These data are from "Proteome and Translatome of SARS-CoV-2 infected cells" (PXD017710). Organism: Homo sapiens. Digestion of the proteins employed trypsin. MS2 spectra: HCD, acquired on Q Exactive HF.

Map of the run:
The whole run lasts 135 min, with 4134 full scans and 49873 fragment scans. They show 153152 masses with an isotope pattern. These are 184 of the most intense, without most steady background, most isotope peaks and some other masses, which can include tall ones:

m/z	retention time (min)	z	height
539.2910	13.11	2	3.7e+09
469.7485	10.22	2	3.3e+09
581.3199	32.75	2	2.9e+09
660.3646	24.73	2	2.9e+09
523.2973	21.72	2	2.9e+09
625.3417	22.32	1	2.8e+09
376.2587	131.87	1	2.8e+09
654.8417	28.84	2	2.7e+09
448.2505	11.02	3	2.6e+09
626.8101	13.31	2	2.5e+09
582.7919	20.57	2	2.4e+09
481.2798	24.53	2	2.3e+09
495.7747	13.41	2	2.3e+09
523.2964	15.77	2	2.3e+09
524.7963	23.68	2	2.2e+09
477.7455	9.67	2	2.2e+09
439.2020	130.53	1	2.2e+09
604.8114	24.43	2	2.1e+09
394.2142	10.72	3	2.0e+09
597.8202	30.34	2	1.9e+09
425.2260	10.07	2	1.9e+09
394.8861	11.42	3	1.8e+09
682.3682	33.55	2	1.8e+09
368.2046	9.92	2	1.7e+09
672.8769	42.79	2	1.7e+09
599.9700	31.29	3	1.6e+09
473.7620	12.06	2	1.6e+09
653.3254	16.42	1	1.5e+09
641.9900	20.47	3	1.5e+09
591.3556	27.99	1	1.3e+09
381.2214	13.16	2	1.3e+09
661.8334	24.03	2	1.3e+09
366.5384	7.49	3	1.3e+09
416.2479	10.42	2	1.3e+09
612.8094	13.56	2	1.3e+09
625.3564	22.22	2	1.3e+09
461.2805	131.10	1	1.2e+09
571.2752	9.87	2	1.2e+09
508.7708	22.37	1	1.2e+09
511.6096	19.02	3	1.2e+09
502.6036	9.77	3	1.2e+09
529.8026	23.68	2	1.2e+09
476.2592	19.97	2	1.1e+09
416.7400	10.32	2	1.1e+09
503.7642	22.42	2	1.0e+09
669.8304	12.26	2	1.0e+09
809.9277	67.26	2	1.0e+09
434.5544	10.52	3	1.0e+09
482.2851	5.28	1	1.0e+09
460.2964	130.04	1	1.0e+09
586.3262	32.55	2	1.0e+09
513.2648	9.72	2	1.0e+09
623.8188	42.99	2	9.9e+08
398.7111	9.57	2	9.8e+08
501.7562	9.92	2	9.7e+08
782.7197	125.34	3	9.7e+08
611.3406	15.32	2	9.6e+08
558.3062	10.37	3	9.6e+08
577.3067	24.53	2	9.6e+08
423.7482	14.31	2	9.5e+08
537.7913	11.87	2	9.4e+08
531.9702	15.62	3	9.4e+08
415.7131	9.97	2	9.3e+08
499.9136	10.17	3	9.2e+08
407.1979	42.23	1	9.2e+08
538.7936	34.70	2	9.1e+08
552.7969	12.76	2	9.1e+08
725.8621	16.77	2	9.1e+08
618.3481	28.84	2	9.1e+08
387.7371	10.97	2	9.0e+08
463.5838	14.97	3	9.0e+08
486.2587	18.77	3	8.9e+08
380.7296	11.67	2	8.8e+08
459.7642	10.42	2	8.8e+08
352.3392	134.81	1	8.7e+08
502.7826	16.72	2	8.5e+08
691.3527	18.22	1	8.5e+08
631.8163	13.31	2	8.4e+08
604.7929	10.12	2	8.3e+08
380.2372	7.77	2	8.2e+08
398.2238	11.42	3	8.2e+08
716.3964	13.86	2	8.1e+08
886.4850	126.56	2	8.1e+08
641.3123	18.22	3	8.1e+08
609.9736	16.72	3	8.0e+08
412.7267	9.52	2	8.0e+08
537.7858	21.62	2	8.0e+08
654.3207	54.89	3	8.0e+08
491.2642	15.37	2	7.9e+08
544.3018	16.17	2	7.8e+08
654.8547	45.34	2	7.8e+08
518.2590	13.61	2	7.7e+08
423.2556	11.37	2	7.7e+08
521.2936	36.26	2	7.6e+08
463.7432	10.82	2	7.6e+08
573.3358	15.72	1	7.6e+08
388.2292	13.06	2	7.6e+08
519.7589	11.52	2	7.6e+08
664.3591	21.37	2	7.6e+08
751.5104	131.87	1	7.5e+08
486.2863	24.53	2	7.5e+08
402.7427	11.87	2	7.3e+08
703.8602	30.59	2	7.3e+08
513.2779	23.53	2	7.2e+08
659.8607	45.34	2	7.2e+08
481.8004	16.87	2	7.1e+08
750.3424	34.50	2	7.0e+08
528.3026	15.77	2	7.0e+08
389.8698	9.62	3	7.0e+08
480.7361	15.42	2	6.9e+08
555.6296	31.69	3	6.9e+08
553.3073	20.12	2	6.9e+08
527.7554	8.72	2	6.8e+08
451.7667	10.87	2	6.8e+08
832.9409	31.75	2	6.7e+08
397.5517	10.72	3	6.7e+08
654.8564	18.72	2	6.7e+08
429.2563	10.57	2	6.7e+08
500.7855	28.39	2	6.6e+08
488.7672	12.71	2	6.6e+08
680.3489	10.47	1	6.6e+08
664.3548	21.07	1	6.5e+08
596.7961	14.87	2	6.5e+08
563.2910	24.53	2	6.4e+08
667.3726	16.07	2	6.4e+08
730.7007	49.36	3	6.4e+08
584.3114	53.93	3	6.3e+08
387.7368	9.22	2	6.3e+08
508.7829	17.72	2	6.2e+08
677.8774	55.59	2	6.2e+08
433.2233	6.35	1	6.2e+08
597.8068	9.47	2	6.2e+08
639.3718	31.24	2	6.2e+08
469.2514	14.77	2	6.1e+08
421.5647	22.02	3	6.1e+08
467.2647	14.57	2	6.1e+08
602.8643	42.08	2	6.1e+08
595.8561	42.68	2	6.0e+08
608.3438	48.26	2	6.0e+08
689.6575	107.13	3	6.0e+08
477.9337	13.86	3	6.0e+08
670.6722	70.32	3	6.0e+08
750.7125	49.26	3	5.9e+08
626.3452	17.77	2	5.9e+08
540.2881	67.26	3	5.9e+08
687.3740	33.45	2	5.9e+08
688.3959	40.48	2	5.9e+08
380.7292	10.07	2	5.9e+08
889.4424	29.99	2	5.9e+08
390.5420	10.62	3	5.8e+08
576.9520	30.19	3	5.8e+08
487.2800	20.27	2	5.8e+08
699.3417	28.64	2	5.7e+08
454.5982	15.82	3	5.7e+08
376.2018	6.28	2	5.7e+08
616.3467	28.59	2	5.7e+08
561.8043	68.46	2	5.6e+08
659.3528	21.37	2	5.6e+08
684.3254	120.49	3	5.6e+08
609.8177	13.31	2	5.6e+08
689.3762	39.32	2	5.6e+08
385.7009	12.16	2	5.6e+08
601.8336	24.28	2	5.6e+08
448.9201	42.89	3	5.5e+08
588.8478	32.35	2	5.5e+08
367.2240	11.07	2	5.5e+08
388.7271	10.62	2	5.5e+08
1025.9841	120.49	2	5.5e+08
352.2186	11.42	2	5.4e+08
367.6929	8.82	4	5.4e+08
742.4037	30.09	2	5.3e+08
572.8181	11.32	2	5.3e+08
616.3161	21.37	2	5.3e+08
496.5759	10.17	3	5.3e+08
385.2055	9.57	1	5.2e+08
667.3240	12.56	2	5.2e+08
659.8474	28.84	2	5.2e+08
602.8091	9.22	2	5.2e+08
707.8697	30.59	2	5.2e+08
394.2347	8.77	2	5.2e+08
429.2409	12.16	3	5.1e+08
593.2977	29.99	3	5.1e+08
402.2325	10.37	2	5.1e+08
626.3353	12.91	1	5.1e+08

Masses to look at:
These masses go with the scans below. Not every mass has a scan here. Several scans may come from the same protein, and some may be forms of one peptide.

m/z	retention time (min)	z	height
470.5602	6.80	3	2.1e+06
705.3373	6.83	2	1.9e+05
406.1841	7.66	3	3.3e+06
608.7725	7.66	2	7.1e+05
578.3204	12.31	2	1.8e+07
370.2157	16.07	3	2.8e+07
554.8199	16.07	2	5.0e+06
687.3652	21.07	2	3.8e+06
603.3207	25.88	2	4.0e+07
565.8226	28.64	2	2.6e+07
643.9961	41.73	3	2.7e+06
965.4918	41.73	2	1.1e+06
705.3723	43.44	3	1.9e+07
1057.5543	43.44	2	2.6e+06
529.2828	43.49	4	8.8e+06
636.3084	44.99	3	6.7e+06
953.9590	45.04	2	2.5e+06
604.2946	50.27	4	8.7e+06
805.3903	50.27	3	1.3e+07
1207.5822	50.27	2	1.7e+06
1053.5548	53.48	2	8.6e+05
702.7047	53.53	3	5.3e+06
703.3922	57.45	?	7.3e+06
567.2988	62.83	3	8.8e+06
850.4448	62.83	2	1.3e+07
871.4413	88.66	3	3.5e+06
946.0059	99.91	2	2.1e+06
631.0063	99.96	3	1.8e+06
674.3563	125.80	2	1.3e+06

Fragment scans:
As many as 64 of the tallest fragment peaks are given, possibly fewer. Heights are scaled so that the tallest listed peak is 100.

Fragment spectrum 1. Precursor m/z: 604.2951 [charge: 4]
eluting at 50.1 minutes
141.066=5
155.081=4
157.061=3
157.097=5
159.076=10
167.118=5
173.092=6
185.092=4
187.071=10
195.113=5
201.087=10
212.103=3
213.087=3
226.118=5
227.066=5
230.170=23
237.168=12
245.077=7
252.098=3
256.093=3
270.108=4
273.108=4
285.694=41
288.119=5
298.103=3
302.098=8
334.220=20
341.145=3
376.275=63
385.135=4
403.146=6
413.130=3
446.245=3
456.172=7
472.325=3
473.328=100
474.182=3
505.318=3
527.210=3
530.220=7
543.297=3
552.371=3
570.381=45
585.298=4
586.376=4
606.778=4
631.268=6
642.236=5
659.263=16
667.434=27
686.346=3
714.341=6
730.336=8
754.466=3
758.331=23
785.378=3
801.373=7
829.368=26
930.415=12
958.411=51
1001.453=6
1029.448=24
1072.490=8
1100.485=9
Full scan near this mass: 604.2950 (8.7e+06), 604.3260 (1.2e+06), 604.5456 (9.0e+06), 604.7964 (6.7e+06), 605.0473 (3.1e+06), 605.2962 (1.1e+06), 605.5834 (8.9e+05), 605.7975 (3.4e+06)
Fragment matches: y1 +K(+229.16) = 376.28, y2 +P = 473.33, y2++ = 237.17, y3 +P = 570.38, y3++ = 285.69, y4 +P = 667.43, y4++ = 334.22, y5 +S = 754.47, b2 +(+42.01)-SD = 245.08, b4 +ER = 530.22, b5 +E = 659.26, b6 +V = 758.33, b7 +A = 829.37, b8 +E = 958.41, b9 +A = 1029.45, b10 +A = 1100.49, y3-H2O = 552.37, b2-H2O = 227.07, b5-NH3 = 642.24, a5 = 631.27, a6 = 730.34, a7 = 801.37, a8 = 930.42, a9 = 1001.45, a10 = 1072.49, int. TG-H2O = 141.07, int. AT-H2O = 155.08, int. SP-CO = 157.10, int. TG = 159.08, int. PP-CO = 167.12, int. AT = 173.09, int. SP = 185.09, int. GE = 187.07, int. PP = 195.11, int. AE = 201.09, int. TGE-H2O = 270.11, int. TGE = 288.12, int. GED = 302.10, int. TGED = 403.15, intact tag = 230.17
Peptide matches:
#1 (+42.01)-SDEREVAEAATGEDASSPPPK(+229.16) (very strong, 99%)
Protein: Synaptic vesicle membrane protein VAT-1 homolog (VAT1, Q99536)

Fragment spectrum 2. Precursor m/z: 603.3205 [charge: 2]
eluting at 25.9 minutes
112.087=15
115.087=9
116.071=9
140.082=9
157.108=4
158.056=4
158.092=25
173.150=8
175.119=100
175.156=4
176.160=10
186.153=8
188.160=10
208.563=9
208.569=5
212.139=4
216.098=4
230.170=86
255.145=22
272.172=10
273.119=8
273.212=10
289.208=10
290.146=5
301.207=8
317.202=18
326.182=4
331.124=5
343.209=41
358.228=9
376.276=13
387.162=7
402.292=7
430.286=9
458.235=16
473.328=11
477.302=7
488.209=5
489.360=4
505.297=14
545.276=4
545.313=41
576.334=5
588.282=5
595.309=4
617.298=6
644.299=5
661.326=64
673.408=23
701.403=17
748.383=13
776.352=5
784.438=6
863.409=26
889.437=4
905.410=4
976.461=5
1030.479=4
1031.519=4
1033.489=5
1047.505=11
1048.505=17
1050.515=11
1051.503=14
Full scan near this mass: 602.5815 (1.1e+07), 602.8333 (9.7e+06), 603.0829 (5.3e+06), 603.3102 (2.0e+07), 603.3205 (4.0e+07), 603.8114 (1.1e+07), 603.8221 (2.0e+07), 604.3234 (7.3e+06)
Fragment matches: y1 +R = 175.12, y2 +D = 290.15, y6 = 661.33, y7 +D = 776.35, y8 +L = 889.44, b1 +(+229.16)-S = 317.20, b2 +L = 430.29, b3 +D = 545.31, b5 +GV = 701.40, b8 +TND = 1031.52, y1-H2O = 157.11, y1-NH3 = 158.09, y2-NH3 = 273.12, y3-NH3 = 387.16, y4-NH3 = 488.21, y6-NH3 = 644.30, b6-H2O = 784.44, a1 = 289.21, a2 = 402.29, a5 = 673.41, int. TND = 331.12, immonium R-NH3 = 112.09, intact tag = 230.17
Peptide matches:
#1 (+229.16)-SLDGVTNDR (very strong, 99%)
Protein: 7-dehydrocholesterol reductase (DHCR7, Q9UBM7)

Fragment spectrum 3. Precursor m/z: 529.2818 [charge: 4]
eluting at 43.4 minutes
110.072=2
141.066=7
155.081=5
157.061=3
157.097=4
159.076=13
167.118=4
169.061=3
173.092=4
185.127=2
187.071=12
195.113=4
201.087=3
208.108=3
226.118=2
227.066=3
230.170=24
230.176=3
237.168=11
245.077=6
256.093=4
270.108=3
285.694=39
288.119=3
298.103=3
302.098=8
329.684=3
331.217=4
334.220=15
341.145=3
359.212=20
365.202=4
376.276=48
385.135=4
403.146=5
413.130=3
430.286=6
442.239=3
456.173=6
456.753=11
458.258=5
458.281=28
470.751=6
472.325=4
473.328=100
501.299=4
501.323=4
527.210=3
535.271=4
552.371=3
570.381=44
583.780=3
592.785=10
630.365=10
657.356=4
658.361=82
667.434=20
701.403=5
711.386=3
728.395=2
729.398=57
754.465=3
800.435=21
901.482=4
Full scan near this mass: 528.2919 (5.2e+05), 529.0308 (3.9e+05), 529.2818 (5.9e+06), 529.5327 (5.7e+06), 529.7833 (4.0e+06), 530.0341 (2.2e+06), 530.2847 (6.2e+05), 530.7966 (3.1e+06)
Relative to scan 1, this peptide measures about 300.05 Da lighter. Shared peaks include that scan's y1, y2, y2++, y3, y3++, y4, y4++ and y5. Shifted by that mass: that scan's b5 to 359.21 (b1 here), b6 to 458.28 (b2 here), b8 to 658.36 (b4 here), b9 to 729.40 (b5 here), b10 to 800.44 (b6 here).
Fragment matches: y1 +K(+229.16) = 376.28, y2 +P = 473.33, y2++ = 237.17, y3 +P = 570.38, y3++ = 285.69, y4 +P = 667.43, y4++ = 334.22, y5 +S = 754.47, b1 +(+229.16)-E = 359.21, b2 +V = 458.28, b4 +AE = 658.36, b5 +A = 729.40, b6 +A = 800.44, b7 +T = 901.48, y3-H2O = 552.37, b5-H2O = 711.39, a1 = 331.22, a2 = 430.29, a3 = 501.32, a4 = 630.37, a5 = 701.40, int. TG-H2O = 141.07, int. AT-H2O = 155.08, int. TG = 159.08, int. PP-CO = 167.12, int. GE-H2O = 169.06, int. AT = 173.09, int. GE = 187.07, int. PP = 195.11, int. AE = 201.09, int. ED-H2O = 227.07, int. ED = 245.08, int. TGE-H2O = 270.11, int. TGE = 288.12, int. GED = 302.10, int. TGED = 403.15, intact tag = 230.17
Peptide matches:
#1 (+229.16)-EVAEAATGEDASSPPPK(+229.16) (very strong, 99%)
Protein: Synaptic vesicle membrane protein VAT-1 homolog (VAT1, Q99536)

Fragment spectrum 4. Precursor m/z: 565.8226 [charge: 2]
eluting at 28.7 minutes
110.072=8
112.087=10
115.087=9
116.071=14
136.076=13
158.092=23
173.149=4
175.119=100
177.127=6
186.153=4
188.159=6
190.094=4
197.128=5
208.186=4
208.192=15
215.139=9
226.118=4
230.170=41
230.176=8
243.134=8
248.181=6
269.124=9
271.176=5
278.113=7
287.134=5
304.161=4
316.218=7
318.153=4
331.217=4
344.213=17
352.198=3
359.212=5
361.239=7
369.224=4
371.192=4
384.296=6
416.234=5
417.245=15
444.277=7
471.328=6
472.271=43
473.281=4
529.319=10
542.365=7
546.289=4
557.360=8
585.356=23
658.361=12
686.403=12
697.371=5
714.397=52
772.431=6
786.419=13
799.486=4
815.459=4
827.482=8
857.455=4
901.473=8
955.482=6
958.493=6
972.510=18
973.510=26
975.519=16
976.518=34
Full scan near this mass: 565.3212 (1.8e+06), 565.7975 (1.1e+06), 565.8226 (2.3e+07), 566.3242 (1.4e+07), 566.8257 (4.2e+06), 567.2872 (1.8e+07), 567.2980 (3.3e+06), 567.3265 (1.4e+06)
Fragment matches: y1 +R = 175.12, y2 +E = 304.16, y3 +I = 417.25, y4 +E = 546.29, b1 +(+229.16)-N = 344.21, b2 +Q = 472.27, b3 +L = 585.36, b4 +E = 714.40, b5 +I = 827.48, y1-NH3 = 158.09, y2-NH3 = 287.13, b4-NH3 = 697.37, a1 = 316.22, a2 = 444.28, a3 = 557.36, a4 = 686.40, a5 = 799.49, int. LE-CO = 215.14, int. LE = 243.13, int. QLE = 371.19, immonium R-NH3 = 112.09, intact tag = 230.17
Peptide matches:
#1 (+229.16)-NQLEIER (moderate, 80%)
Protein: Spliceosome associated factor 3, U4/U6 recycling protein (SART3, Q15020), if the peptide is right

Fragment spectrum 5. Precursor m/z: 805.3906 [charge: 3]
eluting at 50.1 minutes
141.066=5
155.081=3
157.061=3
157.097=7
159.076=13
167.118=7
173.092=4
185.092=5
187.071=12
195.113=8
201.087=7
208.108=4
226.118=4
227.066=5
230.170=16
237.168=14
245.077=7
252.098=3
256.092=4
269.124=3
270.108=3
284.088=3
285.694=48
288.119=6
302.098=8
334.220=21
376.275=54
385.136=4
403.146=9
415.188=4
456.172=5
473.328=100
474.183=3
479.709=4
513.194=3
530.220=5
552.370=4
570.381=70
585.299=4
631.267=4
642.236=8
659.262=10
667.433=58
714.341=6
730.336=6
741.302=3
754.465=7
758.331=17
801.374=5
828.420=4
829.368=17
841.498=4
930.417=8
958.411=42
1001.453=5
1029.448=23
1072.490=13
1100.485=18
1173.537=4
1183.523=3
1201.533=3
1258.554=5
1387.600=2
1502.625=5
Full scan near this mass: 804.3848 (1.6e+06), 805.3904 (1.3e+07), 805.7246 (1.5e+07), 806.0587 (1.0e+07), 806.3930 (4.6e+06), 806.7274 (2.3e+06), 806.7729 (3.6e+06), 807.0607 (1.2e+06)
Same neutral mass as scan 1, at another charge and at about the same time. Shared peaks include that scan's y1, y2, y2++, y3, y3++, y4, y4++ and y5.
Fragment matches: y1 +K(+229.16) = 376.28, y2 +P = 473.33, y2++ = 237.17, y3 +P = 570.38, y3++ = 285.69, y4 +P = 667.43, y4++ = 334.22, y5 +S = 754.47, y6 +S = 841.50, b2 +(+42.01)-SD = 245.08, b4 +ER = 530.22, b5 +E = 659.26, b6 +V = 758.33, b7 +A = 829.37, b7++ = 415.19, b8 +E = 958.41, b8++ = 479.71, b9 +A = 1029.45, b10 +A = 1100.49, b11 +T = 1201.53, b12 +G = 1258.55, b13 +E = 1387.60, b14 +D = 1502.63, y3-H2O = 552.37, b2-H2O = 227.07, b4-NH3 = 513.19, b5-NH3 = 642.24, b6-NH3 = 741.30, b11-H2O = 1183.52, a5 = 631.27, a6 = 730.34, a7 = 801.37, a8 = 930.42, a9 = 1001.45, a10 = 1072.49, a11 = 1173.54, int. TG-H2O = 141.07, int. AT-H2O = 155.08, int. SP-CO = 157.10, int. TG = 159.08, int. PP-CO = 167.12, int. AT = 173.09, int. SP = 185.09, int. GE = 187.07, int. PP = 195.11, int. AE = 201.09, int. TGE-H2O = 270.11, int. GED-H2O = 284.09, int. TGE = 288.12, int. GED = 302.10, int. TGED = 403.15, intact tag = 230.17
Peptide matches:
#1 (+42.01)-SDEREVAEAATGEDASSPPPK(+229.16) (very strong, 99%)
Protein: Synaptic vesicle membrane protein VAT-1 homolog (VAT1, Q99536)

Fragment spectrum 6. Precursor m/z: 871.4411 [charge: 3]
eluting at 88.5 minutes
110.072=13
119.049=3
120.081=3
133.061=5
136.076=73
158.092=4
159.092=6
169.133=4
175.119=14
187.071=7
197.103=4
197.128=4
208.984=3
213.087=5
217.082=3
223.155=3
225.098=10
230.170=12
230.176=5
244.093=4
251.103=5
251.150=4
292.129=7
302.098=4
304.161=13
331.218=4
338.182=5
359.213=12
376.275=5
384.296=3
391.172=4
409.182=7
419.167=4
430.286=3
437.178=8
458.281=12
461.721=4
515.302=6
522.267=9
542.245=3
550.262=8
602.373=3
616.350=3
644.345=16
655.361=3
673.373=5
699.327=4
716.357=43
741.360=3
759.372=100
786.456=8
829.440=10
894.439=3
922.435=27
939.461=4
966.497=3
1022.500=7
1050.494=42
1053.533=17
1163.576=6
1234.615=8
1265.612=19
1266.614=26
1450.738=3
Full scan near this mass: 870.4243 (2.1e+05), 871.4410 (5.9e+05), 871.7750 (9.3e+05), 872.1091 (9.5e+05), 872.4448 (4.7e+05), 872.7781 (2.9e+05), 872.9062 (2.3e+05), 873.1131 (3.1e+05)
Fragment matches: y1 +R = 175.12, y2 +E = 304.16, y6 = 716.36, y7 +L = 829.44, y8 +H = 966.50, y9 +S = 1053.53, y11 +PD = 1265.61, b1 +(+229.16)-E = 359.21, b2 +V = 458.28, b3 +G = 515.30, b4 +E = 644.35, b5 +D = 759.37, b6 +Y = 922.44, b7 +Q = 1050.49, b8 +I = 1163.58, b9 +A = 1234.62, y1-NH3 = 158.09, y6-NH3 = 699.33, b5-H2O = 741.36, a1 = 331.22, a2 = 430.29, a4 = 616.35, a6 = 894.44, a7 = 1022.50, int. PV-CO = 169.13, int. GE = 187.07, int. SH-CO = 197.10, int. PV = 197.13, int. PD = 213.09, int. SE = 217.08, int. HL-CO = 223.16, int. SH = 225.10, int. HL = 251.15, int. YQ = 292.13, int. GED = 302.10, int. SHL = 338.18, int. PDSH = 437.18, int. PVSEE = 542.25, int. PDSHL = 550.26, immonium H = 110.07, immonium Y = 136.08, intact tag = 230.17, y11 isotope = 1266.61
Peptide matches:
#1 (+229.16)-EVGEDYQIAIPDSHLPVSEER (very strong, 99%)
Protein: Rho guanine nucleotide exchange factor 12 (ARHGEF12, Q9NZN5)

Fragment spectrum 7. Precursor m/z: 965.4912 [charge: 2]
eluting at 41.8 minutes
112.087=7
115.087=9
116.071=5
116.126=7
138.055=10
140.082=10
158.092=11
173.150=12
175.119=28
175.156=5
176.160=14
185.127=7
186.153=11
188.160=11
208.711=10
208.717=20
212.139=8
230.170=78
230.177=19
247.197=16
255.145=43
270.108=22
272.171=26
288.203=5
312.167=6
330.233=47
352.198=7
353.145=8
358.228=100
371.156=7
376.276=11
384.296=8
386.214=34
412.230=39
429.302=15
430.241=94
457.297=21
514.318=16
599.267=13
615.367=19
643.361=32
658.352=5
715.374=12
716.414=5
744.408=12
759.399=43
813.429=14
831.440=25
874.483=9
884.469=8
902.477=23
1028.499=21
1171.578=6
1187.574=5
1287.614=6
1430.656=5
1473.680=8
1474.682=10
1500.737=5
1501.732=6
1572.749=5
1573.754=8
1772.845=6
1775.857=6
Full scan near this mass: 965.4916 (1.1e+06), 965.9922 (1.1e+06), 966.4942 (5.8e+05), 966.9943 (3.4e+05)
Fragment matches: y1 +R = 175.12, y2 +P = 272.17, y4 +GT = 430.24, y6 +LD = 658.35, y7 +T = 759.40, y10 +PGD = 1028.50, y13 +TSA = 1287.61, y15 +GE = 1473.68, y16 +V = 1572.75, b1 +(+229.16)-Q = 358.23, b2 +V = 457.30, b3 +G = 514.32, b4 +E = 643.36, b5 +T = 744.41, b6 +S = 831.44, b7 +A = 902.48, b10 +PGD = 1171.58, b13 +TLD = 1500.74, y1-NH3 = 158.09, y2-NH3 = 255.15, y4-H2O = 412.23, b6-H2O = 813.43, b7-H2O = 884.47, a1 = 330.23, a2 = 429.30, a4 = 615.37, a5 = 716.41, a7 = 874.48, int. PGD = 270.11, int. PGDT = 371.16, int. PGDTLD = 599.27, immonium R-NH3 = 112.09, intact tag = 230.17, y15 isotope = 1474.68, b13 isotope = 1501.73, y16 isotope = 1573.75
Peptide matches:
#1 (+229.16)-QVGETSAPGDTLDGTPR (very strong, 99%)
Protein: Rho guanine nucleotide exchange factor 12 (ARHGEF12, Q9NZN5)

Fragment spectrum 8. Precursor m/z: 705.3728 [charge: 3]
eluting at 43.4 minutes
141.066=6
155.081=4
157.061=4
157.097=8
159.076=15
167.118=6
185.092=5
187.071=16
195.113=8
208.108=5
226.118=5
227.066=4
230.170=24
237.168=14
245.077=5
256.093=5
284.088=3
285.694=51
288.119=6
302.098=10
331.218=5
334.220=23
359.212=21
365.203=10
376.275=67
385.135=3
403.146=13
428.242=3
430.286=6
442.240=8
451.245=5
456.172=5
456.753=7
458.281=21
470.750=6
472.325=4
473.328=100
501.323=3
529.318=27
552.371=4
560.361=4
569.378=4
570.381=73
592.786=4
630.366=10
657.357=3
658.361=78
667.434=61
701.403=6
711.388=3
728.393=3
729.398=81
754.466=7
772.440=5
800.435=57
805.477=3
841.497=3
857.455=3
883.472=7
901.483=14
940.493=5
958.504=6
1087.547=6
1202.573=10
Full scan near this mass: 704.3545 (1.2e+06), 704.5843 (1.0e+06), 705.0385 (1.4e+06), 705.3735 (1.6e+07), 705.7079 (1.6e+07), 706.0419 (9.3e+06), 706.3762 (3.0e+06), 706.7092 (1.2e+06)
The same neutral mass as scan 3, in a different charge state and at about the same time. The peaks in common include scan 3's y1, y2, y2++, y3, y3++, y4, y4++ and y5.
Fragment matches: y1 +K(+229.16) = 376.28, y2 +P = 473.33, y2++ = 237.17, y3 +P = 570.38, y3++ = 285.69, y4 +P = 667.43, y4++ = 334.22, y5 +S = 754.47, y6 +S = 841.50, b1 +(+229.16)-E = 359.21, b2 +V = 458.28, b3 +A = 529.32, b4 +E = 658.36, b5 +A = 729.40, b6 +A = 800.44, b7 +T = 901.48, b8 +G = 958.50, b9 +E = 1087.55, b10 +D = 1202.57, y3-H2O = 552.37, b5-H2O = 711.39, b7-H2O = 883.47, b8-H2O = 940.49, a1 = 331.22, a2 = 430.29, a3 = 501.32, a4 = 630.37, a5 = 701.40, a6 = 772.44, int. TG-H2O = 141.07, int. SP-CO = 157.10, int. TG = 159.08, int. PP-CO = 167.12, int. SP = 185.09, int. GE = 187.07, int. PP = 195.11, int. ED-H2O = 227.07, int. ED = 245.08, int. GED-H2O = 284.09, int. TGE = 288.12, int. GED = 302.10, int. TGED = 403.15, intact tag = 230.17
Peptide matches:
#1 (+229.16)-EVAEAATGEDASSPPPK(+229.16) (very strong, 99%)
Protein: Synaptic vesicle membrane protein VAT-1 homolog (VAT1, Q99536)

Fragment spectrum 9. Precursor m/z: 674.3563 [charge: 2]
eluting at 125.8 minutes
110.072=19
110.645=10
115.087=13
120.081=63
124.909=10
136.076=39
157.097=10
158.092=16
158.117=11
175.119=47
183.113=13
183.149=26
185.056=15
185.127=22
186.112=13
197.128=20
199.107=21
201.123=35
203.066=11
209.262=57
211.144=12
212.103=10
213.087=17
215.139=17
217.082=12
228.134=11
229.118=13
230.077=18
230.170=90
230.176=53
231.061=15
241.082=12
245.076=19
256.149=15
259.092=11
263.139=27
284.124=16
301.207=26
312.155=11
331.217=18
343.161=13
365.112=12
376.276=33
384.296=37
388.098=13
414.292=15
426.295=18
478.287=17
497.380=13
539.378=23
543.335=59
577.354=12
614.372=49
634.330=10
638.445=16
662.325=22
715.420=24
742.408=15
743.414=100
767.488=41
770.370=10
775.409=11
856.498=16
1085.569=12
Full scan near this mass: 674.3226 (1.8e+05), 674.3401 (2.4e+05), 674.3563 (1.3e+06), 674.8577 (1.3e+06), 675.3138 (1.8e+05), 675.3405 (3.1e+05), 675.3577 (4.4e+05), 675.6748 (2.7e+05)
Fragment matches: b1 +(+229.16)-A = 301.21, b2 +L = 414.29, b3 +E = 543.34, b4 +A = 614.37, b5 +E = 743.41, b6 +L = 856.50, b8 +ND = 1085.57, a5 = 715.42, int. LND = 343.16, intact tag = 230.17
Peptide matches:
#1 (+229.16)-ALEAELNDLM (very strong, 99%)
Protein: RNA polymerase II subunit A C-terminal domain phosphatase (CTDP1, Q9Y5B0)

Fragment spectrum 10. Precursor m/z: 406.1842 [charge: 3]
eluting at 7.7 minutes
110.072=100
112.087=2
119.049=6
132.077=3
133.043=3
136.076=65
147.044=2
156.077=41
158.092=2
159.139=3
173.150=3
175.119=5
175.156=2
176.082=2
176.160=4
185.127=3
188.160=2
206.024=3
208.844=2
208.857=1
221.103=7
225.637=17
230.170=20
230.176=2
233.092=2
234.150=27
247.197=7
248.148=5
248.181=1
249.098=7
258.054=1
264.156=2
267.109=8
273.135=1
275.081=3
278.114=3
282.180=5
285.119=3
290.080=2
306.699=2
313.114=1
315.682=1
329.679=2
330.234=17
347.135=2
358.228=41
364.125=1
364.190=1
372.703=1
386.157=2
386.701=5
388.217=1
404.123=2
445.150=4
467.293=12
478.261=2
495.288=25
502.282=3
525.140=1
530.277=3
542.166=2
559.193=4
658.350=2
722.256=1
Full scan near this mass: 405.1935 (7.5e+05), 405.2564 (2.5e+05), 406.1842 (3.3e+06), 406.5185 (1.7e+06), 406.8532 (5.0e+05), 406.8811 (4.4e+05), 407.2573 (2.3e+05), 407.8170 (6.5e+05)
Fragment matches: y1 +H = 156.08, y2 +E = 285.12, y3 +C(+57.02) = 445.15, y4 +N = 559.19, y5 +Y = 722.26, b1 +(+229.16)-Q = 358.23, b2 +H = 495.29, b2++ = 248.15, b3 +Y = 658.35, b3++ = 329.68, b4++ +N = 386.70, y2-H2O = 267.11, y4-NH3 = 542.17, b2-NH3 = 478.26, a1 = 330.23, a2 = 467.29, int. NC(+57.02) = 275.08, int. YN = 278.11, int. C(+57.02)E = 290.08, int. NC(+57.02)E = 404.12, immonium H = 110.07, immonium C(cam) = 133.04, immonium Y = 136.08, intact tag = 230.17
Peptide matches:
#1 (+229.16)-QHYNC(+57.02)EH (very strong, 99%)
Protein: Serpin H1 (SERPINH1, P50454)

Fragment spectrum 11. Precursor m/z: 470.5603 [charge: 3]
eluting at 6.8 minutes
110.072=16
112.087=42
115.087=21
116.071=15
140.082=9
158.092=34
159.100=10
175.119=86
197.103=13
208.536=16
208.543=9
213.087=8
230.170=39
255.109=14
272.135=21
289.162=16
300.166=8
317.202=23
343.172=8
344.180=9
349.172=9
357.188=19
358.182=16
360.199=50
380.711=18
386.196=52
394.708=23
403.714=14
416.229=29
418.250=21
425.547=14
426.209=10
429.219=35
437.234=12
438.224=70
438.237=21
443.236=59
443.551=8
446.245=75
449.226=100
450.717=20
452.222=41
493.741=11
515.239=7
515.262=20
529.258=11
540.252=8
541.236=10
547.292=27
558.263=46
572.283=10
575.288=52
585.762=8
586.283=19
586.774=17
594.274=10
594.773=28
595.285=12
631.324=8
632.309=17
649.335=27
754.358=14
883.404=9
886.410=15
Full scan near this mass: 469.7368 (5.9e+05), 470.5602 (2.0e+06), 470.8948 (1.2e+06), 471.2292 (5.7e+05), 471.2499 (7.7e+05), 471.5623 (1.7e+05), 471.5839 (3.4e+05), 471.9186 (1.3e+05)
Fragment matches: y1 +R = 175.12, y2 +N = 289.16, y3 +A = 360.20, b1 +(+229.16)-S = 317.20, b2 +E = 446.25, b3 +E = 575.29, b4 +G = 632.31, b5++ +R = 394.71, b6++ +D = 452.22, y1-NH3 = 158.09, y2-NH3 = 272.14, y3-NH3 = 343.17, y4-CH4SO = 443.24, y5-CH4SO = 558.26, b5-NH3++ = 386.20, b6-NH3 = 886.41, a2 = 418.25, a3 = 547.29, prec-CH4SO+++ = 449.23, immonium R-NH3 = 112.09, intact tag = 230.17
Peptide matches:
#1 (+229.16)-SEEGRDM(+15.99)ANR (very strong, 99%)
Protein: Rho-related GTP-binding protein RhoC (RHOC, P08134)

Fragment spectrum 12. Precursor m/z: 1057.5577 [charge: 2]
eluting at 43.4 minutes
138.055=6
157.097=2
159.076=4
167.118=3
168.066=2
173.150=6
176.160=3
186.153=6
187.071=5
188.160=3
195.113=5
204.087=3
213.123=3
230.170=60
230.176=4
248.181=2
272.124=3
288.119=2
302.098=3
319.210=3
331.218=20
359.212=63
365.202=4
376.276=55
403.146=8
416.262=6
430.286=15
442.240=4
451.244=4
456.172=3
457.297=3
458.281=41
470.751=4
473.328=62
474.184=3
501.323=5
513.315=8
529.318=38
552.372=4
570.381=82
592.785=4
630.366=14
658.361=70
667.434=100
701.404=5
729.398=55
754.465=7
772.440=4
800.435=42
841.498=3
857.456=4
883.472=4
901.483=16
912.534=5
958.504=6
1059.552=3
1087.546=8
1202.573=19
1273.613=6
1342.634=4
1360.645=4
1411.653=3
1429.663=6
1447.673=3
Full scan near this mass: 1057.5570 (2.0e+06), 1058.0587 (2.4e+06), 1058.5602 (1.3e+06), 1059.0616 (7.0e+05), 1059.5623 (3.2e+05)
Same neutral mass as scan 3, at another charge and at about the same time. The peaks in common include scan 3's b5, b6, b7, y1, y2, y3, y4 and y5.
Fragment matches: y1 +K(+229.16) = 376.28, y2 +P = 473.33, y3 +P = 570.38, y4 +P = 667.43, y5 +S = 754.47, y6 +S = 841.50, y7 +A = 912.53, b1 +(+229.16)-E = 359.21, b2 +V = 458.28, b3 +A = 529.32, b4 +E = 658.36, b5 +A = 729.40, b6 +A = 800.44, b7 +T = 901.48, b8 +G = 958.50, b9 +E = 1087.55, b10 +D = 1202.57, b11 +A = 1273.61, b12 +S = 1360.65, b13 +S = 1447.67, y3-H2O = 552.37, b7-H2O = 883.47, b12-H2O = 1342.63, b13-H2O = 1429.66, a1 = 331.22, a2 = 430.29, a3 = 501.32, a4 = 630.37, a5 = 701.40, a6 = 772.44, a9 = 1059.55, int. TG = 159.08, int. PP-CO = 167.12, int. GE = 187.07, int. PP = 195.11, int. AEA = 272.12, int. TGE = 288.12, int. GED = 302.10, int. TGED = 403.15, intact tag = 230.17
Peptide matches:
#1 (+229.16)-EVAEAATGEDASSPPPK(+229.16) (very strong, 99%)
Protein: Synaptic vesicle membrane protein VAT-1 homolog (VAT1, Q99536)

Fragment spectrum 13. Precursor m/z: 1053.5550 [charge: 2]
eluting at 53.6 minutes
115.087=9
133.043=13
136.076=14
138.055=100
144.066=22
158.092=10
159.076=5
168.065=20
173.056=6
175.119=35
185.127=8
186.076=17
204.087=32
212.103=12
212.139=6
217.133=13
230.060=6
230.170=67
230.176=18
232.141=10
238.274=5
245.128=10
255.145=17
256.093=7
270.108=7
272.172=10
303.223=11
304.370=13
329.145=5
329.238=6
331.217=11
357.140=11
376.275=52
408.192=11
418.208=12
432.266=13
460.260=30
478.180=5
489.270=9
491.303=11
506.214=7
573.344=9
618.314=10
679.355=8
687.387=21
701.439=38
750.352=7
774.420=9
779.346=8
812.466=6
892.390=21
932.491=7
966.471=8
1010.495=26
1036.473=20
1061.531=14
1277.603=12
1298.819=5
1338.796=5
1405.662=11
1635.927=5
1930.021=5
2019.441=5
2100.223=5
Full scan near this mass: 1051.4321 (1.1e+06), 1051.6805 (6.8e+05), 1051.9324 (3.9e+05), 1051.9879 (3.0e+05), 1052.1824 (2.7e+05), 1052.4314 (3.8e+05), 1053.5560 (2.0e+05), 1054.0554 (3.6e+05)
Fragment matches: y1 +K(+229.16) = 376.28, y2 +D = 491.30, y4 +PL = 701.44, b1 +(+229.16)-T = 331.22, b2 +E = 460.26, b3 +L = 573.34, b4 +N = 687.39, b5 +S = 774.42, b7 +SA = 932.49, b8 +E = 1061.53, b10 +SE = 1277.60, b11 +Q = 1405.66, y5-NH3 = 812.47, a1 = 303.22, a2 = 432.27, intact tag = 230.17
Peptide matches:
#1 (+229.16)-TELNSSAESEQPLDK(+229.16) (very strong, 99%)
Protein: PAX3- and PAX7-binding protein 1 (PAXBP1, Q9Y5B6)

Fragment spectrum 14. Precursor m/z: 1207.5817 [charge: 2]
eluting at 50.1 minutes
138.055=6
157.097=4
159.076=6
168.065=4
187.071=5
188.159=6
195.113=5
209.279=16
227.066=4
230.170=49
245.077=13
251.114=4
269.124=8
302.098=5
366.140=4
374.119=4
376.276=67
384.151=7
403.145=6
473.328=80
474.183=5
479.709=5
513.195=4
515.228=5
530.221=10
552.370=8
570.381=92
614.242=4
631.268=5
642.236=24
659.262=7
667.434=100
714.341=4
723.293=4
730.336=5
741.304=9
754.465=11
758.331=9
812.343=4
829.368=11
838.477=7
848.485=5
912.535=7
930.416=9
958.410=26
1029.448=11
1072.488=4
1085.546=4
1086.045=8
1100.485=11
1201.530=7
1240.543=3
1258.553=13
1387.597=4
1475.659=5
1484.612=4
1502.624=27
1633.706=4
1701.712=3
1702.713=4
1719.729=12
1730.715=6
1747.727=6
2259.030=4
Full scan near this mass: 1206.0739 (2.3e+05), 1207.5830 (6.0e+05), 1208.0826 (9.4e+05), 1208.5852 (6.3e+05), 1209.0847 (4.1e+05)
The same neutral mass as scan 5, in a different charge state and at about the same time. The peaks in common include scan 5's b12, b13, b14, y1, y2, y3, y4 and y5.
Fragment matches: y1 +K(+229.16) = 376.28, y2 +P = 473.33, y3 +P = 570.38, y4 +P = 667.43, y5 +S = 754.47, y7 +AS = 912.54, y19++ = 1085.55, b2 +(+42.01)-SD = 245.08, b3 +E = 374.12, b4 +R = 530.22, b5 +E = 659.26, b6 +V = 758.33, b7 +A = 829.37, b8 +E = 958.41, b9 +A = 1029.45, b10 +A = 1100.49, b11 +T = 1201.53, b12 +G = 1258.55, b13 +E = 1387.60, b14 +D = 1502.62, b17 +ASS = 1747.73, y3-H2O = 552.37, b2-H2O = 227.07, b4-NH3 = 513.20, b5-NH3 = 642.24, b6-NH3 = 741.30, b7-NH3 = 812.34, b12-H2O = 1240.54, b14-H2O = 1484.61, a5 = 631.27, a6 = 730.34, a8 = 930.42, a10 = 1072.49, a17 = 1719.73, int. TG = 159.08, int. GE = 187.07, int. PP = 195.11, int. GED = 302.10, int. TGED = 403.15, intact tag = 230.17, y19++ isotope = 1086.05
Peptide matches:
#1 (+42.01)-SDEREVAEAATGEDASSPPPK(+229.16) (very strong, 99%)
Protein: Synaptic vesicle membrane protein VAT-1 homolog (VAT1, Q99536)

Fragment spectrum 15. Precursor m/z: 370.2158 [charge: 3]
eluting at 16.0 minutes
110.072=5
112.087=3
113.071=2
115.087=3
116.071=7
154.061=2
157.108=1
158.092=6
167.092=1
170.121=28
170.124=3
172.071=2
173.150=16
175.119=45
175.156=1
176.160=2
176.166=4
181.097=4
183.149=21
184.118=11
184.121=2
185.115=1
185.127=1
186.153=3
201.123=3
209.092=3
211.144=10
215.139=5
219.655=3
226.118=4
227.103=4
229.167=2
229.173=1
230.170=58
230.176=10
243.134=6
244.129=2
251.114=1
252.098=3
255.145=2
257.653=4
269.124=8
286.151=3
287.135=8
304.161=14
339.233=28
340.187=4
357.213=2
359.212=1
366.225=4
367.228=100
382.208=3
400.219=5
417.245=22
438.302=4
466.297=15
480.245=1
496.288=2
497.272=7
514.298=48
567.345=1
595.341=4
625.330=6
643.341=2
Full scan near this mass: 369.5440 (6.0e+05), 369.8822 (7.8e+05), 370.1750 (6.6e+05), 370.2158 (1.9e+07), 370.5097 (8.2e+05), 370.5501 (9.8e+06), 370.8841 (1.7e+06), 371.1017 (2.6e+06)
Fragment matches: y1 +R = 175.12, y2 +E = 304.16, y3 +L = 417.25, y4 +P = 514.30, y4++ = 257.65, y5 +E = 643.34, b1 +(+229.16)-H = 367.23, b1++ = 184.12, b2 +V = 466.30, b3 +E = 595.34, y1-H2O = 157.11, y1-NH3 = 158.09, y2-H2O = 286.15, y2-NH3 = 287.14, y3-NH3 = 400.22, y4-H2O = 496.29, y4-NH3 = 497.27, y5-H2O = 625.33, a1 = 339.23, a2 = 438.30, a3 = 567.35, int. PL-CO = 183.15, int. EP-H2O = 209.09, int. PL = 211.14, int. LE-CO = 215.14, int. EP = 227.10, int. LE = 243.13, int. EPL = 340.19, immonium H = 110.07, immonium R-NH3 = 112.09, intact tag = 230.17
Peptide matches:
#1 (+229.16)-HVEPLER (very strong, 99%)
Protein: Serpin H1 (SERPINH1, P50454)

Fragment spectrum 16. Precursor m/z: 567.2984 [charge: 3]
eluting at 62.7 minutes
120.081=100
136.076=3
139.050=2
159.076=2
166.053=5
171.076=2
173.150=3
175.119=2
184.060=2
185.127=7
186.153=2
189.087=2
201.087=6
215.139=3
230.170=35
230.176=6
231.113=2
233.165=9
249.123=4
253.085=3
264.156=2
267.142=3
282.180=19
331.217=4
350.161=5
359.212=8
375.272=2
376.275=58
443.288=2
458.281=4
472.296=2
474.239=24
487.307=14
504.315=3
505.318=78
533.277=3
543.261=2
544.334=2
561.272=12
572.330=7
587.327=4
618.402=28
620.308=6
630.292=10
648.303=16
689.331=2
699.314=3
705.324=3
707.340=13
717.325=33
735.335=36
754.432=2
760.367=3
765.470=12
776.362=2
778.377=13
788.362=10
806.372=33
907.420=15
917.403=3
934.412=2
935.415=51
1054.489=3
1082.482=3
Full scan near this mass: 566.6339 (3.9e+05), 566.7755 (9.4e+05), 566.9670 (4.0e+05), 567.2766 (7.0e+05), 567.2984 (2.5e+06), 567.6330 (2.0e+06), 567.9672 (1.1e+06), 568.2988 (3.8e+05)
Fragment matches: y1 +K(+229.16) = 376.28, y2 +E = 505.32, y3 +L = 618.40, y4 +F = 765.47, b1 +(+229.16)-E = 359.21, b2 +D = 474.24, b3 +S = 561.27, b4 +S = 648.30, b5 +S = 735.34, b6 +A = 806.37, b7 +E = 935.42, b8 +F = 1082.48, y2-H2O = 487.31, b3-H2O = 543.26, b4-H2O = 630.29, b5-H2O = 717.33, b6-H2O = 788.36, b7-H2O = 917.40, a1 = 331.22, a3 = 533.28, a4 = 620.31, a5 = 707.34, a6 = 778.38, a7 = 907.42, a8 = 1054.49, int. SA = 159.08, int. AE = 201.09, immonium F = 120.08, intact tag = 230.17
Peptide matches:
#1 (+229.16)-EDSSSAEFLEK(+229.16) (very strong, 99%)
Protein: Sorting nexin-1 (SNX1, Q13596)

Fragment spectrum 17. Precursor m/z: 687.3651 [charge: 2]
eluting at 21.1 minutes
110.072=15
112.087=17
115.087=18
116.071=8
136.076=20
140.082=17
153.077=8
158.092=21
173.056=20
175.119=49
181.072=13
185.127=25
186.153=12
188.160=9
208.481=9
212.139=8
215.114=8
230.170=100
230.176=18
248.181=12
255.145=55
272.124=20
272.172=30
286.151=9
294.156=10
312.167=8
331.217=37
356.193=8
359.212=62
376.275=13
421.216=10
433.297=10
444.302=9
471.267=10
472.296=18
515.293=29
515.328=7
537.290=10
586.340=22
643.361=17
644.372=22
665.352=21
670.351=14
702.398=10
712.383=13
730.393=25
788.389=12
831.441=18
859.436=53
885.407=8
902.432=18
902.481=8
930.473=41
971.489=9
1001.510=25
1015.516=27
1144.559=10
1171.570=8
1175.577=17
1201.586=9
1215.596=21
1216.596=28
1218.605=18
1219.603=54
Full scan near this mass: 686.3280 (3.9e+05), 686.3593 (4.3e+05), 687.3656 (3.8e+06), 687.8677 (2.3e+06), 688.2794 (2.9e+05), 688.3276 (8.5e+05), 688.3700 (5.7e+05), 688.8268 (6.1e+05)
Fragment matches: y1 +R = 175.12, y2 +P = 272.17, y5 +AAT = 515.29, y8 +GSE = 788.39, y9 +N = 902.43, y10 +L = 1015.52, b1 +(+229.16)-E = 359.21, b2 +L = 472.30, b3 +N = 586.34, b4 +G = 643.36, b5 +S = 730.39, b6 +E = 859.44, b7 +A = 930.47, b8 +A = 1001.51, y1-NH3 = 158.09, y2-NH3 = 255.15, y3-NH3 = 356.19, y9-NH3 = 885.41, b5-H2O = 712.38, a1 = 331.22, a2 = 444.30, a5 = 702.40, a6 = 831.44, a7 = 902.48, int. EAA = 272.12, immonium R-NH3 = 112.09, intact tag = 230.17
Peptide matches:
#1 (+229.16)-ELNGSEAATPR (very strong, 99%)
Protein: RNA polymerase II subunit A C-terminal domain phosphatase (CTDP1, Q9Y5B0)

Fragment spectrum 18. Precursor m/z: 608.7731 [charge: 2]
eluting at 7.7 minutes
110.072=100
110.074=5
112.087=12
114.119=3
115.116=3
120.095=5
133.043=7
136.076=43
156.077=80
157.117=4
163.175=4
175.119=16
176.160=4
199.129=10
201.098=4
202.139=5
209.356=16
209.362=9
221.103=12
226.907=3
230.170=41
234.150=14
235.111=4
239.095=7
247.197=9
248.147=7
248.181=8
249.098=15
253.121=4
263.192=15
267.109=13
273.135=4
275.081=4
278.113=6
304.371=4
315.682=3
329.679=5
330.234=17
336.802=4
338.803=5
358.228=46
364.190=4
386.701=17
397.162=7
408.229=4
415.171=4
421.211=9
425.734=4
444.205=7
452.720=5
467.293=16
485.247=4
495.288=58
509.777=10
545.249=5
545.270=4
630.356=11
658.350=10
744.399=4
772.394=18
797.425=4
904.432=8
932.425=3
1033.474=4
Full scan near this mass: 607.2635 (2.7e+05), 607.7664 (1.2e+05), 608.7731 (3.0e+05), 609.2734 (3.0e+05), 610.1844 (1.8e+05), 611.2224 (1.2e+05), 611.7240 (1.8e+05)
The same neutral mass as scan 10, at another charge and at about the same time. Recurring here: that scan's b1, b2, b3, b4++ and y1.
Fragment matches: y1 +H = 156.08, b1 +(+229.16)-Q = 358.23, b2 +H = 495.29, b3 +Y = 658.35, b4 +N = 772.39, b4++ = 386.70, b5 +C(+57.02) = 932.43, y2-H2O = 267.11, a1 = 330.23, a2 = 467.29, a3 = 630.36, a4 = 744.40, a5 = 904.43, int. NC(+57.02) = 275.08, int. YN = 278.11, int. HYN = 415.17, immonium H = 110.07, immonium C(cam) = 133.04, immonium Y = 136.08, intact tag = 230.17
Peptide matches:
#1 (+229.16)-QHYNC(+57.02)EH (strong, 95%)
Protein: Serpin H1 (SERPINH1, P50454)

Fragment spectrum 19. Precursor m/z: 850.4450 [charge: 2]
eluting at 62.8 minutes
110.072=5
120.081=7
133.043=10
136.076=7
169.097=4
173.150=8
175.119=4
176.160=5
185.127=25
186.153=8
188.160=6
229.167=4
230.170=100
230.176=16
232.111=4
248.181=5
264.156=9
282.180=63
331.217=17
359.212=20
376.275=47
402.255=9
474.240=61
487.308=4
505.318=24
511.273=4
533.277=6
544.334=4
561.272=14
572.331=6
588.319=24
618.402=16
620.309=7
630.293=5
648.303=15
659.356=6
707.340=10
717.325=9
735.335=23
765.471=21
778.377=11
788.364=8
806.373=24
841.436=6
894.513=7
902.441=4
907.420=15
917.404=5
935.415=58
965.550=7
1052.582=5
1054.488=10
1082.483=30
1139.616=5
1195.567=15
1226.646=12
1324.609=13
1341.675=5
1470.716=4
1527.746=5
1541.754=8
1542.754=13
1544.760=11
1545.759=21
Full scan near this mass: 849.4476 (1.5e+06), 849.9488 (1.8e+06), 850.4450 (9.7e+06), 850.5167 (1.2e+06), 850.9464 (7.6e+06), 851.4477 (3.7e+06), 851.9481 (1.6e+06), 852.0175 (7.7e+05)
Same neutral mass as scan 16, at another charge and at about the same time. The peaks in common include that scan's b5, b6, b7, b8, y1, y2, y3 and y4.
Fragment matches: y1 +K(+229.16) = 376.28, y2 +E = 505.32, y3 +L = 618.40, y4 +F = 765.47, y5 +E = 894.51, y6 +A = 965.55, y7 +S = 1052.58, y8 +S = 1139.62, y9 +S = 1226.65, y10 +D = 1341.68, b1 +(+229.16)-E = 359.21, b2 +D = 474.24, b3 +S = 561.27, b4 +S = 648.30, b5 +S = 735.34, b6 +A = 806.37, b7 +E = 935.42, b8 +F = 1082.48, b9 +L = 1195.57, b10 +E = 1324.61, y2-H2O = 487.31, b4-H2O = 630.29, b5-H2O = 717.33, b6-H2O = 788.36, b7-H2O = 917.40, a1 = 331.22, a3 = 533.28, a4 = 620.31, a5 = 707.34, a6 = 778.38, a7 = 907.42, a8 = 1054.49, prec-H2O++ = 841.44, immonium F = 120.08, intact tag = 230.17
Peptide matches:
#1 (+229.16)-EDSSSAEFLEK(+229.16) (very strong, 99%)
Protein: Sorting nexin-1 (SNX1, Q13596)

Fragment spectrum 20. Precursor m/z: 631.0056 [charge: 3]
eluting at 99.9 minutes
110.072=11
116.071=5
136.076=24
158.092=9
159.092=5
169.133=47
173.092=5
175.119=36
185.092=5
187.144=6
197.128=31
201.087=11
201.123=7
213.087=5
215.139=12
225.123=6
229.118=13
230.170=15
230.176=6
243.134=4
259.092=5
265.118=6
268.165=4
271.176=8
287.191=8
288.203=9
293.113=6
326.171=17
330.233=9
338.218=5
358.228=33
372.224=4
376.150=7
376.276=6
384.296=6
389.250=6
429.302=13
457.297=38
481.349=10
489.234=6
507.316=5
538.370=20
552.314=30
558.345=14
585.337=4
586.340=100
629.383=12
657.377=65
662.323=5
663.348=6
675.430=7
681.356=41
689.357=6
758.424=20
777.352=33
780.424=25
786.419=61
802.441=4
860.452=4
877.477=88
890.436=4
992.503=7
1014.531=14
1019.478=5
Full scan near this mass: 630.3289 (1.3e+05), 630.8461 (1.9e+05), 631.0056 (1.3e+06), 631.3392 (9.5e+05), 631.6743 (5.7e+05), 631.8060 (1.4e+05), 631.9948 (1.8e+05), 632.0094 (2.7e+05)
Fragment matches: y1 +R = 175.12, y2 +L = 288.20, y3 +T = 389.25, y4 +Y = 552.31, y5 +E = 681.36, y6 +V = 780.42, y7 +P = 877.48, y8 +D = 992.50, b1 +(+229.16)-G = 287.19, b2 +A = 358.23, b3 +V = 457.30, b4 +E = 586.34, b5 +A = 657.38, b6 +E = 786.42, b8 +LD = 1014.53, y1-NH3 = 158.09, y2-NH3 = 271.18, y3-NH3 = 372.22, y5-H2O = 663.35, y7-NH3 = 860.45, a2 = 330.23, a3 = 429.30, a4 = 558.35, a5 = 629.38, a6 = 758.42, int. PV-CO = 169.13, int. EA-CO = 173.09, int. DP-CO = 185.09, int. TL-CO = 187.14, int. PV = 197.13, int. EA = 201.09, int. VE-CO = 201.12, int. DP = 213.09, int. TL = 215.14, int. EL-H2O = 225.12, int. VE = 229.12, int. EL = 243.13, int. YT = 265.12, int. EY = 293.11, int. LDP = 326.17, int. PVEY = 489.23, immonium Y = 136.08, intact tag = 230.17
Peptide matches:
#1 (+229.16)-GAVEAELDPVEYTLR (very strong, 99%)
Protein: Ribonuclease P protein subunit p20 (POP7, O75817)

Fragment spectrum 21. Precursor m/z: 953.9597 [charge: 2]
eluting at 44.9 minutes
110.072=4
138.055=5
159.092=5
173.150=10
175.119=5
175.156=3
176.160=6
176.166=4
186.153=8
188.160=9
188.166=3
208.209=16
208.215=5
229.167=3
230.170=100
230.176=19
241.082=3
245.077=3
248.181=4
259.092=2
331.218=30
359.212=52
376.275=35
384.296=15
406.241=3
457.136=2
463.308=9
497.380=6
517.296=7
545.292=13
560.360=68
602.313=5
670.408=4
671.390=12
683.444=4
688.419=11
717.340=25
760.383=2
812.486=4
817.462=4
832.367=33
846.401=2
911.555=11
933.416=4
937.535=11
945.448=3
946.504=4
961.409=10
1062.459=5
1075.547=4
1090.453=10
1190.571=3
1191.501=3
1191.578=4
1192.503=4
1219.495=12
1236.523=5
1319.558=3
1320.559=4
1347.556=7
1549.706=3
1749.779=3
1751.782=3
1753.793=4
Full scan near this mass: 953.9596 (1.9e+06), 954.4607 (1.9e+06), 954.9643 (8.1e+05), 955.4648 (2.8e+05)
Fragment matches: y1 +K(+229.16) = 376.28, y2 +S = 463.31, y3 +P = 560.36, y4 +Q = 688.42, y5 +E = 817.46, y6 +E = 946.50, y7 +E = 1075.55, y8 +D = 1190.57, b1 +(+229.16)-E = 359.21, b2 +W = 545.29, b3 +G = 602.31, b4 +D = 717.34, b5 +D = 832.37, b6 +E = 961.41, b7 +E = 1090.45, b8 +E = 1219.50, b9 +Q = 1347.56, y4-H2O = 670.41, y4-NH3 = 671.39, a1 = 331.22, a2 = 517.30, a6 = 933.42, a7 = 1062.46, a8 = 1191.50, a9 = 1319.56, prec-NH3++ = 945.45, int. EE-H2O = 241.08, int. DE = 245.08, int. EE = 259.09, immonium W = 159.09, intact tag = 230.17, y8 isotope = 1191.58, a8 isotope = 1192.50, a9 isotope = 1320.56
Peptide matches:
#1 (+229.16)-EWGDDEEEQPSK(+229.16) (very strong, 99%)
Protein: Spliceosome associated factor 3, U4/U6 recycling protein (SART3, Q15020)

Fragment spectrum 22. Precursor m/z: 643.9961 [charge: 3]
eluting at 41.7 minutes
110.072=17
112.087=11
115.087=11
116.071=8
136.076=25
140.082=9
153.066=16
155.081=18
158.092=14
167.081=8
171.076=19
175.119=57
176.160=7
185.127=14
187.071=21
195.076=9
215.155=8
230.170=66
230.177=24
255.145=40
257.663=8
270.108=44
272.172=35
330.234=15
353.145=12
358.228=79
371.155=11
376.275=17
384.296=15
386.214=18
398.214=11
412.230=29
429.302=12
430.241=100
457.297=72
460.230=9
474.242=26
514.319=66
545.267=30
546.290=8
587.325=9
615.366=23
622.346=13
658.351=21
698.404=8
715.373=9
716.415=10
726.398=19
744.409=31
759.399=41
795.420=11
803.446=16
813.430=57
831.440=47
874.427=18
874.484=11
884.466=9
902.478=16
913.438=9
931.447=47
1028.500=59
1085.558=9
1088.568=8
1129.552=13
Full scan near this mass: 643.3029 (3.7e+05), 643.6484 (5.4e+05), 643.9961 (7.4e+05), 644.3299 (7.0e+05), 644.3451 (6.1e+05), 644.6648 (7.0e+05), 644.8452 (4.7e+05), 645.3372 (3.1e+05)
Same neutral mass as scan 7, in a different charge state and at about the same time. Shared peaks include that scan's b6, b7, y1, y2, y4, y6, y7 and y10.
Fragment matches: y1 +R = 175.12, y2 +P = 272.17, y4 +GT = 430.24, y5 +D = 545.27, y6 +L = 658.35, y7 +T = 759.40, y8 +D = 874.43, y9 +G = 931.45, y10 +P = 1028.50, b1 +(+229.16)-Q = 358.23, b2 +V = 457.30, b3 +G = 514.32, b5 +ET = 744.41, b6 +S = 831.44, b7 +A = 902.48, y1-NH3 = 158.09, y2-NH3 = 255.15, y4-H2O = 412.23, y9-H2O = 913.44, b5-H2O = 726.40, b6-H2O = 813.43, b7-H2O = 884.47, a1 = 330.23, a2 = 429.30, a5 = 716.42, a6 = 803.45, a7 = 874.48, int. PG = 155.08, int. GE = 187.07, int. PGD = 270.11, int. PGDT = 371.16, immonium R-NH3 = 112.09, intact tag = 230.17
Peptide matches:
#1 (+229.16)-QVGETSAPGDTLDGTPR (very strong, 98%)
Protein: Rho guanine nucleotide exchange factor 12 (ARHGEF12, Q9NZN5)

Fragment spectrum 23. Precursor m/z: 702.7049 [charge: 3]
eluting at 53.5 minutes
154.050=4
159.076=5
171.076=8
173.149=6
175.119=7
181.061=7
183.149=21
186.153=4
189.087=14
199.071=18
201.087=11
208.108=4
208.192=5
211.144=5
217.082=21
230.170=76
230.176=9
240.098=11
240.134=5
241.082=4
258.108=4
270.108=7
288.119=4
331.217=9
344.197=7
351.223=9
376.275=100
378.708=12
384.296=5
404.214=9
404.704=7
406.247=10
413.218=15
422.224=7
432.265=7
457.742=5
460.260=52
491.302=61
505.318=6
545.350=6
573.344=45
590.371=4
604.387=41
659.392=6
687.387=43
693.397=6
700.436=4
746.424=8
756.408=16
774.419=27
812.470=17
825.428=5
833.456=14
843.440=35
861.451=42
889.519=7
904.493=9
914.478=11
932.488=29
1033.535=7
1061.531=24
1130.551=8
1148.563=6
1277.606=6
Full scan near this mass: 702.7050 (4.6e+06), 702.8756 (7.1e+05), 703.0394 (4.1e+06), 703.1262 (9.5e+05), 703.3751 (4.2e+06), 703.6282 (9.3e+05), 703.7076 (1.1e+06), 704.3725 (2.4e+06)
The same neutral mass as scan 13, at another charge and at about the same time. The peaks in common include that scan's b3, b4, b5, b7, b8, b10, y1 and y2.
Fragment matches: y1 +K(+229.16) = 376.28, y2 +D = 491.30, y3 +L = 604.39, y4++ +P = 351.22, b1 +(+229.16)-T = 331.22, b2 +E = 460.26, b3 +L = 573.34, b4 +N = 687.39, b5 +S = 774.42, b6 +S = 861.45, b7 +A = 932.49, b8 +E = 1061.53, b9 +S = 1148.56, b10 +E = 1277.61, y5-NH3 = 812.47, y5-H2O++ = 406.25, b5-H2O = 756.41, b6-H2O = 843.44, b7-H2O = 914.48, b9-H2O = 1130.55, a2 = 432.27, a3 = 545.35, a4 = 659.39, a5 = 746.42, a6 = 833.46, a7 = 904.49, a8 = 1033.54, int. SA = 159.08, int. PL-CO = 183.15, int. ES-CO = 189.09, int. ES-H2O = 199.07, int. AE = 201.09, int. PL = 211.14, int. ES = 217.08, int. EQ-H2O = 240.10, int. EQ = 258.11, int. SAE-H2O = 270.11, int. SAE = 288.12, intact tag = 230.17
Peptide matches:
#1 (+229.16)-TELNSSAESEQPLDK(+229.16) (very strong, 99%)
Protein: PAX3- and PAX7-binding protein 1 (PAXBP1, Q9Y5B6)

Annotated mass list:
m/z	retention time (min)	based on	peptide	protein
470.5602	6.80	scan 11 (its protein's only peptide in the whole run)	(+229.16)-SEEGRDM(+15.99)ANR	RHOC (rests on one peptide)
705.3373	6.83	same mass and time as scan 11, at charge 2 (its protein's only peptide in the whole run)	(+229.16)-SEEGRDM(+15.99)ANR	RHOC (rests on one peptide)
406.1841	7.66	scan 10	(+229.16)-QHYNC(+57.02)EH	SERPINH1
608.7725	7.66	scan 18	(+229.16)-QHYNC(+57.02)EH	SERPINH1
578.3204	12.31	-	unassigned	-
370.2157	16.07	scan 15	(+229.16)-HVEPLER	SERPINH1
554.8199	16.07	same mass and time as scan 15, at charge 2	(+229.16)-HVEPLER	SERPINH1
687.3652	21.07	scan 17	(+229.16)-ELNGSEAATPR	CTDP1
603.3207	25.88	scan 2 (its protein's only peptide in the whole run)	(+229.16)-SLDGVTNDR	DHCR7 (rests on one peptide)
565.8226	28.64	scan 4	(+229.16)-NQLEIER (uncertain)	SART3, if the peptide is right
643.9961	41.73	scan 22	(+229.16)-QVGETSAPGDTLDGTPR	ARHGEF12
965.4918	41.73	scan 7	(+229.16)-QVGETSAPGDTLDGTPR	ARHGEF12
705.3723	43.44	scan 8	(+229.16)-EVAEAATGEDASSPPPK(+229.16)	VAT1
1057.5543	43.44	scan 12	(+229.16)-EVAEAATGEDASSPPPK(+229.16)	VAT1
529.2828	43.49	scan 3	(+229.16)-EVAEAATGEDASSPPPK(+229.16)	VAT1
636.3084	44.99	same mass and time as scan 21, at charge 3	(+229.16)-EWGDDEEEQPSK(+229.16)	SART3
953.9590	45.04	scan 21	(+229.16)-EWGDDEEEQPSK(+229.16)	SART3
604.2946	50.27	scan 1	(+42.01)-SDEREVAEAATGEDASSPPPK(+229.16)	VAT1
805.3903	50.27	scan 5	(+42.01)-SDEREVAEAATGEDASSPPPK(+229.16)	VAT1
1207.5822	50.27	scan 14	(+42.01)-SDEREVAEAATGEDASSPPPK(+229.16)	VAT1
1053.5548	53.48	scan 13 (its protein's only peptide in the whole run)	(+229.16)-TELNSSAESEQPLDK(+229.16)	PAXBP1 (rests on one peptide)
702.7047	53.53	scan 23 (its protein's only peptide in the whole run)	(+229.16)-TELNSSAESEQPLDK(+229.16)	PAXBP1 (rests on one peptide)
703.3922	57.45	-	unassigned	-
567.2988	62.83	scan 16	(+229.16)-EDSSSAEFLEK(+229.16)	SNX1
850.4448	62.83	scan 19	(+229.16)-EDSSSAEFLEK(+229.16)	SNX1
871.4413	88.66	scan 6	(+229.16)-EVGEDYQIAIPDSHLPVSEER	ARHGEF12
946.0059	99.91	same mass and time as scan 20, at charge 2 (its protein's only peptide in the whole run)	(+229.16)-GAVEAELDPVEYTLR	POP7 (rests on one peptide)
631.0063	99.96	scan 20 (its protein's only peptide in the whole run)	(+229.16)-GAVEAELDPVEYTLR	POP7 (rests on one peptide)
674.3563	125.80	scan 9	(+229.16)-ALEAELNDLM	CTDP1

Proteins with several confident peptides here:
- Scans 1, 3, 5, 8, 12 and 14: 2 peptides of Synaptic vesicle membrane protein VAT-1 homolog (VAT1, Q99536). These scans cover residues 2-22 of its 393 residues.
- Scans 6, 7 and 22: 2 peptides of Rho guanine nucleotide exchange factor 12 (ARHGEF12, Q9NZN5). These scans cover residues 689-705 and 1227-1247 of its 1544 residues.
- Scans 9 and 17: 2 peptides of RNA polymerase II subunit A C-terminal domain phosphatase (CTDP1, Q9Y5B0). These scans cover residues 383-393 and 952-961 of its 961 residues.
- Scans 10, 15 and 18: 2 peptides of Serpin H1 (SERPINH1, P50454). These scans cover residues 152-158 and 274-280 of its 418 residues.